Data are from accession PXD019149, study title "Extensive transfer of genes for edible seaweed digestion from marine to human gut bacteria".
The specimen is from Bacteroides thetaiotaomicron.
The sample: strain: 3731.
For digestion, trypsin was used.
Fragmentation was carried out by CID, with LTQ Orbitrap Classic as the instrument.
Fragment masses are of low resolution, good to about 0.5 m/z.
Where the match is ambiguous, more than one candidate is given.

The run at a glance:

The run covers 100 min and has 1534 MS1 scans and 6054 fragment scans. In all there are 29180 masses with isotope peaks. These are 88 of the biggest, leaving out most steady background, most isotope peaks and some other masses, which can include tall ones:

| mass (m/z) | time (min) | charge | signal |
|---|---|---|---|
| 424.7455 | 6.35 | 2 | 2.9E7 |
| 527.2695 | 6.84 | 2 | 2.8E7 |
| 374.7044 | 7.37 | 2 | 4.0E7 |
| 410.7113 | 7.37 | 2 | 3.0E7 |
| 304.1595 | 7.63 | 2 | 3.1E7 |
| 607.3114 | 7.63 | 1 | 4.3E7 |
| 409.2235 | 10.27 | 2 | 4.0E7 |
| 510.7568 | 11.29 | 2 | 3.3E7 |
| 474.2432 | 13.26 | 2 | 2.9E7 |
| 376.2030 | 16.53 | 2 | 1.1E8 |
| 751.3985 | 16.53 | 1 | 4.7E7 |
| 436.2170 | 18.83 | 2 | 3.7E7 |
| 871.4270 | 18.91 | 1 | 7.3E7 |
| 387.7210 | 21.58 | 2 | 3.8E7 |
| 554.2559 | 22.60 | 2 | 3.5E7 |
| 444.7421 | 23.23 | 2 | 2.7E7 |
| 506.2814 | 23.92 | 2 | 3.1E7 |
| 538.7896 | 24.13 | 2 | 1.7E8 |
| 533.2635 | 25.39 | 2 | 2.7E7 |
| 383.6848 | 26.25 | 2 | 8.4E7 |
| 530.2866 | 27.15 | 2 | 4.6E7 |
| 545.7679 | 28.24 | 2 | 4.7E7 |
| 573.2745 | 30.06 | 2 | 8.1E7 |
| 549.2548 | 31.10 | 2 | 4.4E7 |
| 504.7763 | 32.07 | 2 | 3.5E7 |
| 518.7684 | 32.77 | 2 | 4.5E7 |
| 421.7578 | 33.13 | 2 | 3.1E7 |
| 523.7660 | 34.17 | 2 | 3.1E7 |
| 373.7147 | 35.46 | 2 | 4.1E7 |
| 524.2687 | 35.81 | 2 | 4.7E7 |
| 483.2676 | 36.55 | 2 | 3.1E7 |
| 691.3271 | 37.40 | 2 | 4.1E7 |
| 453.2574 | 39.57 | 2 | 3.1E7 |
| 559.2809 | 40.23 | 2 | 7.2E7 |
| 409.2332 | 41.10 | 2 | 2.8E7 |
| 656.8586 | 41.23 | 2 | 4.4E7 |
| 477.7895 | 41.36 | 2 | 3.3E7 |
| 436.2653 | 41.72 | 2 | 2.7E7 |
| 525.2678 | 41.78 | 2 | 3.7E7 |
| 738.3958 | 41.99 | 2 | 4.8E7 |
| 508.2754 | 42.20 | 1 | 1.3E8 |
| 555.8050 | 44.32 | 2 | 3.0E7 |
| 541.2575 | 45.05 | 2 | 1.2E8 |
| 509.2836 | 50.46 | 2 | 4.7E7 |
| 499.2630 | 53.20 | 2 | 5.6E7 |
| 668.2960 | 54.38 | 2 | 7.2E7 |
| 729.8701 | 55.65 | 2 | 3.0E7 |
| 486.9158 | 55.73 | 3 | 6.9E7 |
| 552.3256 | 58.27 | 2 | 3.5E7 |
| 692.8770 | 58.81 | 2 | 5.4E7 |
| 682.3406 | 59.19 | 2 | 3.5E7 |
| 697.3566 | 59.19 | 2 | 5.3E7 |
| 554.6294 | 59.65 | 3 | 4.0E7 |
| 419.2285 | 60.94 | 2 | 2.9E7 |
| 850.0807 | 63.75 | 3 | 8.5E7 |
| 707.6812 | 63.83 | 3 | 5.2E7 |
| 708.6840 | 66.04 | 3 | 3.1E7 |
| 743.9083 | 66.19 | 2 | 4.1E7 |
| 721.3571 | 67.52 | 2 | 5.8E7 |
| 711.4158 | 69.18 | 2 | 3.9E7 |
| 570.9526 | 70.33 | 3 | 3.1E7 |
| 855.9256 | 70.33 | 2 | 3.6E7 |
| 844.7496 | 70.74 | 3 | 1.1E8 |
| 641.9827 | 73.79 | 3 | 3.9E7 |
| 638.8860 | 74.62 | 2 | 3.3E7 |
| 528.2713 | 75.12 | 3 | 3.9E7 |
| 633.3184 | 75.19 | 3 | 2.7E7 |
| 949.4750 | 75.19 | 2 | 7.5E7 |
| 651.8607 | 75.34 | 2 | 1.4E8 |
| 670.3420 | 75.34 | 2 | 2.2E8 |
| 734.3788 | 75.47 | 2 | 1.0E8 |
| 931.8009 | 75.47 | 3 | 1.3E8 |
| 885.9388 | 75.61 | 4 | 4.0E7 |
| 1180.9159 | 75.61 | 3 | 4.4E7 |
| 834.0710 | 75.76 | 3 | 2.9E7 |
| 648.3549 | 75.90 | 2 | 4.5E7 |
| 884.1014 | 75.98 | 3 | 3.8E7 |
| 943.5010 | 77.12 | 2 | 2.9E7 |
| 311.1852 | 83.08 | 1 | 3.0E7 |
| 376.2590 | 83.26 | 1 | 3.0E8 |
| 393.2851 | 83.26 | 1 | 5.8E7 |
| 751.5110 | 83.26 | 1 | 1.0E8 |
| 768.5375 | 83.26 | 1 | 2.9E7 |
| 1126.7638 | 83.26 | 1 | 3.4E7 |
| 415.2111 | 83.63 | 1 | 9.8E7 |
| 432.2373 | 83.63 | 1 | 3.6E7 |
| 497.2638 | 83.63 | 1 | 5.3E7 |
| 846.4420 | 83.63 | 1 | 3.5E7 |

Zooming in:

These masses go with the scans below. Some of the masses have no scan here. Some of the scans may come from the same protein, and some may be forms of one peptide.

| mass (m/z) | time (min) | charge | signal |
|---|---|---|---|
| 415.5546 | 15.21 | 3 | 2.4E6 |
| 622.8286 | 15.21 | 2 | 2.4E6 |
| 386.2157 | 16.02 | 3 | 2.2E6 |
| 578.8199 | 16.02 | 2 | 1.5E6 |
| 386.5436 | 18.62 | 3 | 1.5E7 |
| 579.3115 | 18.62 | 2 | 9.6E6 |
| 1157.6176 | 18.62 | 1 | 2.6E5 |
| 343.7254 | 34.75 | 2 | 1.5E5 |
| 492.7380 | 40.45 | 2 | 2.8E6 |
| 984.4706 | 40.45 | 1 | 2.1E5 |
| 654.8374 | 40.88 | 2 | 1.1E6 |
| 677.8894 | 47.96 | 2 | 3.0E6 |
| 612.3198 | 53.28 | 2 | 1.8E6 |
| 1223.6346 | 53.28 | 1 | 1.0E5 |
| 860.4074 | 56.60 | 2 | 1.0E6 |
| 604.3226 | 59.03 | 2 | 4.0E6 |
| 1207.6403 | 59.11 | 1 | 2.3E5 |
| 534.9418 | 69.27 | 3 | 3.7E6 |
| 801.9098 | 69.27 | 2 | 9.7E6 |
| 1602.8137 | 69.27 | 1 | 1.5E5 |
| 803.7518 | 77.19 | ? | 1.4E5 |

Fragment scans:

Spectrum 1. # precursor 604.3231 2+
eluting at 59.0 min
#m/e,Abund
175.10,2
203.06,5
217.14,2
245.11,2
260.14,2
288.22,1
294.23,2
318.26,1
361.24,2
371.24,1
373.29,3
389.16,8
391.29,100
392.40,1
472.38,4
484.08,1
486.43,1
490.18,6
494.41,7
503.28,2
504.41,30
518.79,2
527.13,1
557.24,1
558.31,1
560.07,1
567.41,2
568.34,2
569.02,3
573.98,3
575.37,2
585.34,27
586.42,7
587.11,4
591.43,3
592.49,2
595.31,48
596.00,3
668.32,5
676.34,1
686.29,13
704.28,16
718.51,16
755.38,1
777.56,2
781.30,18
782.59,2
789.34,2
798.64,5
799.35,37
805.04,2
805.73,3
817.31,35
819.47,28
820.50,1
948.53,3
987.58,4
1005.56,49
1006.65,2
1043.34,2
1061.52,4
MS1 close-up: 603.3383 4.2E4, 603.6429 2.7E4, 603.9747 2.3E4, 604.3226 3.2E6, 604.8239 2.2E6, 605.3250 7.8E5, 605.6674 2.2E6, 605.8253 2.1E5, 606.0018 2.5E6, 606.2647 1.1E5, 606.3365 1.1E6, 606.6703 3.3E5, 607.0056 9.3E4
Peaks accounted for: y3 +PFK 391.29; y4 +I 504.41; y6 +IT 718.51; y7 +T 819.47; y8 +E 948.53; y9 +G 1005.56; y10 2+ +M 569.02; b2 +AM 203.06; b4 +GE 389.16; b5 +T 490.18; b7 +IT 704.28; b8 +I 817.31; b10 +PF 1061.52; y3-H2O 373.29; y9-H2O 987.58; y9-H2O 2+ 494.41; b6-H2O 585.34; b7-H2O 686.29; b8-H2O 799.35; a6 575.37; precursor-H2O 2+ 595.31; y3 iso1 392.40; b6-H2O iso1 586.42; y7 iso1 820.50; y9 iso1 1006.65
Sequence: AMGETITIPFK
How sure: 0.99
Competing matches: nothing close
Source protein: Discoidin domain-containing protein (KHY35_18850, A0A943HT52)

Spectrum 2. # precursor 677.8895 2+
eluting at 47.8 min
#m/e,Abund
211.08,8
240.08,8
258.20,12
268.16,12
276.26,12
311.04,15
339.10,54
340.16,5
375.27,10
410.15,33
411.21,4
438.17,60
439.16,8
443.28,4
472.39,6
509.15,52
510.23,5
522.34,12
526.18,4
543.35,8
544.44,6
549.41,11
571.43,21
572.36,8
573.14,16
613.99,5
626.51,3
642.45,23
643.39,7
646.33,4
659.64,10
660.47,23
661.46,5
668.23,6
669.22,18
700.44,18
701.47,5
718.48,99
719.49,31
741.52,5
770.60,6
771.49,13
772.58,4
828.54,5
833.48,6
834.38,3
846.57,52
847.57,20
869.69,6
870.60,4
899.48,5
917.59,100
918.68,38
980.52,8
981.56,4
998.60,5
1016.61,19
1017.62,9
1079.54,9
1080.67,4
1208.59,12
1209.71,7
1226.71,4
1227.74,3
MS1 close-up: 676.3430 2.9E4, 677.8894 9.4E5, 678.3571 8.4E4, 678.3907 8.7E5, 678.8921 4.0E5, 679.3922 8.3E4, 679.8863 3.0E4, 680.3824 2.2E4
Peaks accounted for: y2 +EK 276.26; y3 +V 375.27; y4 +F 522.34; y6 +PV 718.48; y7 +K 846.57; y8 +A 917.59; y9 +V 1016.61; y11 2+ +GA 573.14; b2 +(pyro)-QV 211.08; b3 +G 268.16; b4 +A 339.10; b5 +V 438.17; b9 833.48; b10 +F 980.52; b11 +V 1079.54; b12 +E 1208.59; y2-H2O 258.20; y6-H2O 700.44; y7-H2O 828.54; y8-H2O 899.48; y9-H2O 998.60; y12-NH3 1226.71; a3 240.08; b6 or y9 2+ 509.15; precursor-H2O 2+ 669.22; b5 iso1 439.16; y6 iso1 719.49; b9 iso1 834.38; y7 iso1 847.57; y8 iso1 918.68; b10 iso1 981.56; y9 iso1 1017.62; b11 iso1 1080.67; b12 iso1 1209.71; y12-NH3 iso1 1227.74
Sequence: (pyro)-QVGAVAKPVFVEK
How sure: 0.99
Competing matches: nothing close
Source protein: Thioredoxin (BT_2229, Q8A5L0)

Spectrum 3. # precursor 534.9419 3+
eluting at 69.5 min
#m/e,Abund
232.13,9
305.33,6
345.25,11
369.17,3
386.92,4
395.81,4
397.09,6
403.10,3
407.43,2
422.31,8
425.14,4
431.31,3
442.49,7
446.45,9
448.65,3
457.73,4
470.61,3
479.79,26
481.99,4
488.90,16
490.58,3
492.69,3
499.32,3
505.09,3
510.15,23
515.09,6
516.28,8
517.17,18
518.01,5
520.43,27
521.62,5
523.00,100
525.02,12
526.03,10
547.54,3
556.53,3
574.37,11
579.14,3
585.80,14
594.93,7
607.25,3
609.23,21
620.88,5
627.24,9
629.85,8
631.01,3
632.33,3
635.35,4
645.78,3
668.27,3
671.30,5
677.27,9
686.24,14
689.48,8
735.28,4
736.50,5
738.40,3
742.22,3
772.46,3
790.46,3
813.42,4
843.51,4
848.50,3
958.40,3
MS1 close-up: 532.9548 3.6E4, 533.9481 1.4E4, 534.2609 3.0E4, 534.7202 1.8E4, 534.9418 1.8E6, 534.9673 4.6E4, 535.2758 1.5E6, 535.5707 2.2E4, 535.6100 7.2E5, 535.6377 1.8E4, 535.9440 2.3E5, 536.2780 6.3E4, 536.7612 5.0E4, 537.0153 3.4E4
Peaks accounted for: y2 +GR 232.13; y3 +L 345.25; y4 +T 446.45; y5 +Q 574.37; y6 +D 689.48; y7 +T 790.46; y7 2+ 395.81; y8 2+ +A 431.31; y9 2+ +D 488.90; y11 2+ +IV 594.93; b5 627.24; b7 +DA 813.42; b11 2+ 629.85; b12 2+ +L 686.24; y8-H2O 2+ 422.31; y9-H2O 2+ 479.79; y11-H2O 2+ 585.80; b4-H2O 510.15; b5-H2O 609.23; b12-H2O 2+ 677.27
Sequence: EWVIVDATDQTLGR
How sure: 0.99
Competing matches: nothing close
Source protein: Large ribosomal subunit protein uL13 (rplM, A0A0P0F9S0)

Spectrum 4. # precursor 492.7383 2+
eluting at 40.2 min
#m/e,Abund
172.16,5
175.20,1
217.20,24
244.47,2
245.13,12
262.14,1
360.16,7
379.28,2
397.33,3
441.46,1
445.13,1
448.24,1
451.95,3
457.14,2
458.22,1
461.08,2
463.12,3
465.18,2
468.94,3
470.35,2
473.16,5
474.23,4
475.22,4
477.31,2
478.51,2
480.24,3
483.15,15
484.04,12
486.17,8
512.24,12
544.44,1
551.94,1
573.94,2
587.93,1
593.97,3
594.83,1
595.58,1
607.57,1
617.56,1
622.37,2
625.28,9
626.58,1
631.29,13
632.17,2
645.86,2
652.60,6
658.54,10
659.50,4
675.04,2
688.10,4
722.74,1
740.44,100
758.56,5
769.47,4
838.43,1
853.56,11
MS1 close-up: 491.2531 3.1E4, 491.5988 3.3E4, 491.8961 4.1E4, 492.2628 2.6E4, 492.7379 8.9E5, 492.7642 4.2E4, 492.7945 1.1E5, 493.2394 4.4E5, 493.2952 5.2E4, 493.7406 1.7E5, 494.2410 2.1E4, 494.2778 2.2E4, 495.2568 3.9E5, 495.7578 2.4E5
Peaks accounted for: y3 +SYK 397.33; y4 +N(deam) 512.24; y5 +I 625.28; y6 +D 740.44; y7 +I 853.56; b2 +MI 245.13; b3 +D 360.16; b4 +I 473.16; y3-H2O 379.28; a2 217.20
Sequence: MIDIN(deam)SYK
How sure: 0.99
Competing matches: nothing close
Source protein: Large ribosomal subunit protein uL13 (rplM, A0A0P0F9S0)

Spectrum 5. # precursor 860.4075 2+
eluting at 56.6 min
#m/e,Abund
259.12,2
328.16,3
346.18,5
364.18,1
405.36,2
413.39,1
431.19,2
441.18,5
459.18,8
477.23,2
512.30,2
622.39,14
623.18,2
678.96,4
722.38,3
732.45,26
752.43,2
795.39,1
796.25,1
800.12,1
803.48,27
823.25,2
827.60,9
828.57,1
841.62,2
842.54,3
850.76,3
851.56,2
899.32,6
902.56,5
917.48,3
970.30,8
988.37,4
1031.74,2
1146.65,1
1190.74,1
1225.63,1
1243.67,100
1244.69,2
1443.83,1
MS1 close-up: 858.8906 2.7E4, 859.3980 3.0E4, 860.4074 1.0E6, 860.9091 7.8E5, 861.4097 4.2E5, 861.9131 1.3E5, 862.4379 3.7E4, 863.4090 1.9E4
Peaks accounted for: y3 +TER 405.36; y6 +PTE 732.45; y7 +A 803.48; y8 +V 902.56; y9 +E 1031.74; y11 +PD 1243.67; y11 2+ 622.39; y12 2+ +I 678.96; y13 2+ +S 722.38; b3 +EFS 364.18; b4 +I 477.23; b8 917.48; y11-H2O 1225.63; b3-H2O 346.18; b4-H2O 459.18; y11 iso1 1244.69
Sequence: EFSIPDEVAPTETER
How sure: 0.99
Competing matches: nothing close
Source protein: ParB/RepB/Spo0J family partition protein (BatF92_19680, A0A0P0ESL3)

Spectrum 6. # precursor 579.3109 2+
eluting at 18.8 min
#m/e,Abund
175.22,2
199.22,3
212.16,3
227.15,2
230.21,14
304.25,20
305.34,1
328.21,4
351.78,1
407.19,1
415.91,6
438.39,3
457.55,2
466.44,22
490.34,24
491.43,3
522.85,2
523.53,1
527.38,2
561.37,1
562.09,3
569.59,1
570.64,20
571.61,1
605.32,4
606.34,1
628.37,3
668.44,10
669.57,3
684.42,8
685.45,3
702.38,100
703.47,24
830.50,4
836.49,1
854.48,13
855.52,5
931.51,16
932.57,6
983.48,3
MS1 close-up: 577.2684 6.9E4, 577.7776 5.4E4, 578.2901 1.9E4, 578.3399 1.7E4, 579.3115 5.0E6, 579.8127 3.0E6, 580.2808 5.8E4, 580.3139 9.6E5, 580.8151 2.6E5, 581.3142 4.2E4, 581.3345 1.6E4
Peaks accounted for: y1 +R 175.22; y2 +E 304.25; y4 +GE 490.34; y5 +N(deam) 605.32; y6 +P 702.38; y7 +K 830.50; y7 2+ 415.91; y8 +T 931.51; y8 2+ 466.44; y9 2+ +I 522.85; b2 +LI 227.15; b3 +T 328.21; b6 +KPN(deam) 668.44; b8 +GE 854.48; b9 +E 983.48; y6-H2O 684.42; b4-H2O 438.39; b8-H2O 836.49; a2 199.22; precursor-H2O 2+ 570.64; y4 iso1 491.43; y5 iso1 606.34; b6 iso1 669.57; y6-H2O iso1 685.45; y6 iso1 703.47; b8 iso1 855.52; y8 iso1 932.57
Sequence: LITKPN(deam)GEER
How sure: 0.99
Competing matches: nothing close
Source protein: Large ribosomal subunit protein uL13 (rplM, A0A0P0F9S0)

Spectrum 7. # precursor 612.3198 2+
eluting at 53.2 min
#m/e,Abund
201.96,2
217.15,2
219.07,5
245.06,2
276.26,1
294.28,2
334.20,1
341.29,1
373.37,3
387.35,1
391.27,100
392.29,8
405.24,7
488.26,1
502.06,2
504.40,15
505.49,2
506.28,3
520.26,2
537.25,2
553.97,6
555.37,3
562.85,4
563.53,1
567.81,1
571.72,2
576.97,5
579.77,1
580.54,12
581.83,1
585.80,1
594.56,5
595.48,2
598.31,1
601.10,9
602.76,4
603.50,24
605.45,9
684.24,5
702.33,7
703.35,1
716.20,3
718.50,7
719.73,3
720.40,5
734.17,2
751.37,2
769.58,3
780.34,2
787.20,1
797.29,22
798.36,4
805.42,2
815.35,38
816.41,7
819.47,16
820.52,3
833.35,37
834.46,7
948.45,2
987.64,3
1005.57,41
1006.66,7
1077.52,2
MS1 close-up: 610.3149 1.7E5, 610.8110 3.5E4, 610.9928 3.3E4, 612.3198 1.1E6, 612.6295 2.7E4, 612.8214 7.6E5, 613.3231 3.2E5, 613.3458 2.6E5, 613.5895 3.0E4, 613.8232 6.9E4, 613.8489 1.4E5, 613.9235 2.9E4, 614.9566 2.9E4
Relative to scan 1, this peptide measures about 15.99 Da heavier. Shared peaks include scan 1's y3, y4, y6, y7 and y9. Moved by the same mass: that scan's b2 to 219.07, b4 to 405.24, b5 to 506.28, b7 to 720.40, b8 to 833.35.
Peaks accounted for: y3 +PFK 391.27; y4 +I 504.40; y5 +T 605.45; y6 +I 718.50; y7 +T 819.47; y9 +GE 1005.57; y10 2+ +M(ox) 576.97; b2 +AM(ox) 219.07; b4 +GE 405.24; b5 +T 506.28; b7 +IT 720.40; b8 +I 833.35; y9-H2O 987.64; b7-H2O 702.33; b8-H2O 815.35; precursor-H2O 2+ 603.50; y3 iso1 392.29; y4 iso1 505.49; b7-H2O iso1 703.35; b8-H2O iso1 816.41; y7 iso1 820.52; b8 iso1 834.46; y9 iso1 1006.66
Sequence: AM(ox)GETITIPFK
How sure: 0.99
Competing matches: nothing close
Source protein: Discoidin domain-containing protein (KHY35_18850, A0A943HT52)

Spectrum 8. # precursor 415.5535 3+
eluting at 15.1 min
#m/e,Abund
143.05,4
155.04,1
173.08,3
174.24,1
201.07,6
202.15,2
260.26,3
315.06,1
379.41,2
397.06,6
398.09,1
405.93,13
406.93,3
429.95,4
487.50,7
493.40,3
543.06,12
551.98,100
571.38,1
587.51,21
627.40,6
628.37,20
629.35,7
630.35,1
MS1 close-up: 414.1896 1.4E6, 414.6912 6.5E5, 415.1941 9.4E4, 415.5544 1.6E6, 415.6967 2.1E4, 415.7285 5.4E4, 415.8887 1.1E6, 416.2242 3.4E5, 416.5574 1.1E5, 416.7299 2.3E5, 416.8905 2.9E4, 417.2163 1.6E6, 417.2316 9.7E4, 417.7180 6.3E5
Peaks accounted for: y2 +LK 260.26; y7 2+ 429.95; y8 2+ +D 487.50; y9 2+ +E 551.98; y10 2+ +A 587.51; b2 +AA 143.05; b9 2+ 493.40; y5-H2O 627.40; y5-NH3 628.37; y9-H2O 2+ 543.06; y5-NH3 iso1 629.35
Sequence: AAEDVNKQELK
How sure: 0.99
Competing matches: nothing close
Source protein: Discoidin domain-containing protein (KHY35_18850, A0A943HT52)

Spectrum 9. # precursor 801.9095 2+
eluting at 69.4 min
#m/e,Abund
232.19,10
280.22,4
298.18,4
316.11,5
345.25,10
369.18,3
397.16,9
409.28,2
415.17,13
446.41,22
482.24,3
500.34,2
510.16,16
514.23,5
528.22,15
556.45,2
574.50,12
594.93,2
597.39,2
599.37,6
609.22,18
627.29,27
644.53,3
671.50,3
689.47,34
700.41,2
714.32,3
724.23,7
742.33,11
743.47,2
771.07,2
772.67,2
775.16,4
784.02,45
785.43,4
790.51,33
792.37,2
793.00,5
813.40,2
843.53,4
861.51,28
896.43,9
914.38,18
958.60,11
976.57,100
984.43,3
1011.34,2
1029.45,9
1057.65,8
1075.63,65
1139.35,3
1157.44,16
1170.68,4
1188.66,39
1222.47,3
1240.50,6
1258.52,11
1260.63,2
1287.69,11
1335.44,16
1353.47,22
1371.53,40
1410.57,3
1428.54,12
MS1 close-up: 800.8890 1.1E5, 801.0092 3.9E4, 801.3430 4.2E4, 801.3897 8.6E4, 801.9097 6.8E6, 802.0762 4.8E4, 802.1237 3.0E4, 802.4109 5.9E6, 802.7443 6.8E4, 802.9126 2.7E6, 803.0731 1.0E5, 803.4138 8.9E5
The same neutral mass as scan 3, at another charge and at about the same time. Recurring here: scan 3's b7, y2, y3, y4, y5, y6, y7 and y11 2+.
Peaks accounted for: y2 +GR 232.19; y3 +L 345.25; y4 +T 446.41; y5 +Q 574.50; y6 +D 689.47; y7 +T 790.51; y8 +A 861.51; y9 +D 976.57; y10 +V 1075.63; y11 +I 1188.66; y11 2+ 594.93; y12 +V 1287.69; y12 2+ 644.53; b2 +EW 316.11; b3 +V 415.17; b4 +I 528.22; b5 +V 627.29; b6 +D 742.33; b7 +A 813.40; b8 +T 914.38; b9 +D 1029.45; b10 +Q 1157.44; b11 +T 1258.52; b12 +L 1371.53; b13 +G 1428.54; y5-H2O 556.45; y8-H2O 843.53; y9-H2O 958.60; y10-H2O 1057.65; y11-H2O 1170.68; b2-H2O 298.18; b3-H2O 397.16; b4-H2O 510.16; b5-H2O 609.22; b6-H2O 724.23; b8-H2O 896.43; b9-H2O 1011.34; b11-H2O 1240.50; b12-H2O 1353.47; b13-H2O 1410.57; a4 500.34; a5 599.37; a6 714.32; a7 785.43; precursor-H2O 2+ 793.00; b6 iso1 743.47
Sequence: EWVIVDATDQTLGR
How sure: 0.99
Competing matches: nothing close
Source protein: Large ribosomal subunit protein uL13 (rplM, A0A0P0F9S0)

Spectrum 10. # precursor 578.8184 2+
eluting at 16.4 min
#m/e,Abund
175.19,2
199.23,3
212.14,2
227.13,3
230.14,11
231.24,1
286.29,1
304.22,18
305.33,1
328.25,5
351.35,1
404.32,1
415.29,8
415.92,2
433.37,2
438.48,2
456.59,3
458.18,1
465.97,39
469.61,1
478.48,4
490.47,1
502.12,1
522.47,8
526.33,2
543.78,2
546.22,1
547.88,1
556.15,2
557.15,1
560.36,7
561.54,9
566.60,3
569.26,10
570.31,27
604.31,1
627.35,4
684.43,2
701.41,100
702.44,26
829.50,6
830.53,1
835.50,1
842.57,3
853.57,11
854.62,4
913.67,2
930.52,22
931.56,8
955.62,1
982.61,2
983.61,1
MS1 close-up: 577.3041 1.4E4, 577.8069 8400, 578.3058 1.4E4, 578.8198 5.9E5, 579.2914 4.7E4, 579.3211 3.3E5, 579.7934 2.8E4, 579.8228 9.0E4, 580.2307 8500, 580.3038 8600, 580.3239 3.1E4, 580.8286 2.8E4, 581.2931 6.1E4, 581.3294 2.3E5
Relative to scan 6, the neutral mass is about 0.98 Da lighter. Recurring here: that scan's b2, b3, y1, y2, y8 2+ and y9 2+.
Peaks accounted for: y1 +R 175.19; y2 +E 304.22; y3 +E 433.37; y6 +PNG 701.41; y7 +K 829.50; y8 +T 930.52; y8 2+ 465.97; y9 2+ +I 522.47; b2 +LI 227.13; b3 +T 328.25; b8 853.57; b9 +E 982.61; a2 199.23; y3-H2O or y7 2+ 415.29; y6 iso1 702.44; y7 iso1 830.53; b8 iso1 854.62; y8 iso1 931.56; b9 iso1 983.61
Sequence: LITKPNGEER
How sure: 0.99
Competing matches: nothing close
Source protein: Large ribosomal subunit protein uL13 (rplM, A0A0P0F9S0)

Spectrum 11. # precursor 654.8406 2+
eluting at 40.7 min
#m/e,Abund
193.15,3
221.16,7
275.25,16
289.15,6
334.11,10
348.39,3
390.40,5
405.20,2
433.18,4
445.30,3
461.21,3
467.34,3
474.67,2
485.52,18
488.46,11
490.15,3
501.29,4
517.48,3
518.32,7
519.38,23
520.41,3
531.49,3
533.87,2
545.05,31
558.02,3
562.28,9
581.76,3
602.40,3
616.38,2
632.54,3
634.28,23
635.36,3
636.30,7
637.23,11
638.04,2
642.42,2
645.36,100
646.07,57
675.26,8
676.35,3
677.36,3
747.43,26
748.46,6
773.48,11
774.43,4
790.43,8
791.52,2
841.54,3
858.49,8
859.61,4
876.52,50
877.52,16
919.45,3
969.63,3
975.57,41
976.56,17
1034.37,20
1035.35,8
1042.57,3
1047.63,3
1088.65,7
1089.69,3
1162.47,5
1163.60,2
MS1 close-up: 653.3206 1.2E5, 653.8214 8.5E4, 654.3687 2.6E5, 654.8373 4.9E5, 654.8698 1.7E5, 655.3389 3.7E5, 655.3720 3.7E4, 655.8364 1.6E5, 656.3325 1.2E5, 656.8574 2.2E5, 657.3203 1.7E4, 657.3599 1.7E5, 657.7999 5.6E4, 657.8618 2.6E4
Peaks accounted for: y2 +KK 275.25; y3 +D 390.40; y4 +E 519.38; y5 +D 634.28; y6 +I 747.43; y7 +E 876.52; y8 +V 975.57; y8 2+ 488.46; y9 +I 1088.65; y9 2+ 545.05; b2 +GY 221.16; b3 +I 334.11; b4 +V 433.18; b5 +E 562.28; b6 +I 675.26; b7 +D 790.43; b8 +E 919.45; b9 +D 1034.37; b10 +K 1162.47; y4-H2O 501.29; y5-H2O 616.38; y7-H2O 858.49; a2 193.15; a4 405.20; precursor-H2O 2+ 645.36; y4 iso1 520.41; y5 iso1 635.36; b6 iso1 676.35; y6 iso1 748.46; b7 iso1 791.52; y7-H2O iso1 859.61; y7 iso1 877.52; y8 iso1 976.56; b9 iso1 1035.35; y9 iso1 1089.69; b10 iso1 1163.60
Sequence: GYIVEIDEDKK
How sure: 0.90
Competing matches: nothing close
Source protein: Discoidin domain-containing protein (KHY35_18850, A0A943HT52)

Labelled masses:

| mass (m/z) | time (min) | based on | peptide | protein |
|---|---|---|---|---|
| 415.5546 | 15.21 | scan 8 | AAEDVNKQELK | Discoidin domain-containing protein (A0A943HT52) |
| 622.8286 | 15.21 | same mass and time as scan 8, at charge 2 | AAEDVNKQELK | Discoidin domain-containing protein (A0A943HT52) |
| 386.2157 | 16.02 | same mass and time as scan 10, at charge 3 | LITKPNGEER | rplM |
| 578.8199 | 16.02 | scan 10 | LITKPNGEER | rplM |
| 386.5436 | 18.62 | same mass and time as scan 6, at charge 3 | LITKPN(deam)GEER | rplM |
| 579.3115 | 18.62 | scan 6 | LITKPN(deam)GEER | rplM |
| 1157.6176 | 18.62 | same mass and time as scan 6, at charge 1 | LITKPN(deam)GEER | rplM |
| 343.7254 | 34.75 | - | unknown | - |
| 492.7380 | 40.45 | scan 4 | MIDIN(deam)SYK | rplM |
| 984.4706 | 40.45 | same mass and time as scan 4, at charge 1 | MIDIN(deam)SYK | rplM |
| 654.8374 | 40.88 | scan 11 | GYIVEIDEDKK | Discoidin domain-containing protein (A0A943HT52) |
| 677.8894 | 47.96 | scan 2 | (pyro)-QVGAVAKPVFVEK | Thioredoxin (Q8A5L0) |
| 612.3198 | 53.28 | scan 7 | AM(ox)GETITIPFK | Discoidin domain-containing protein (A0A943HT52) |
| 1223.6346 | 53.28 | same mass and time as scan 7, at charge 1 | AM(ox)GETITIPFK | Discoidin domain-containing protein (A0A943HT52) |
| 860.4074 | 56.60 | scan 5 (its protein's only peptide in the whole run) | EFSIPDEVAPTETER | ParB/RepB/Spo0J family partition protein (A0A0P0ESL3) (rests on one peptide) |
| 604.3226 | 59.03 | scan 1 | AMGETITIPFK | Discoidin domain-containing protein (A0A943HT52) |
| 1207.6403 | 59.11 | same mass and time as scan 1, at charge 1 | AMGETITIPFK | Discoidin domain-containing protein (A0A943HT52) |
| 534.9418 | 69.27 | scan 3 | EWVIVDATDQTLGR | rplM |
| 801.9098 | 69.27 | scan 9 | EWVIVDATDQTLGR | rplM |
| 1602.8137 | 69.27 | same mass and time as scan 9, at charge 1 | EWVIVDATDQTLGR | rplM |
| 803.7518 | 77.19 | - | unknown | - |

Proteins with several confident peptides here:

- Scans 1, 7, 8 and 11: 3 peptides of Discoidin domain-containing protein (KHY35_18850, A0A943HT52). These scans cover residues 186-196, 234-244 and 250-260 of its 614 residues.
- Scans 3, 4, 6, 9 and 10: 3 peptides of Large ribosomal subunit protein uL13 (rplM, A0A0P0F9S0). These scans cover residues 19-32, 97-106 and 146-153 of its 153 residues.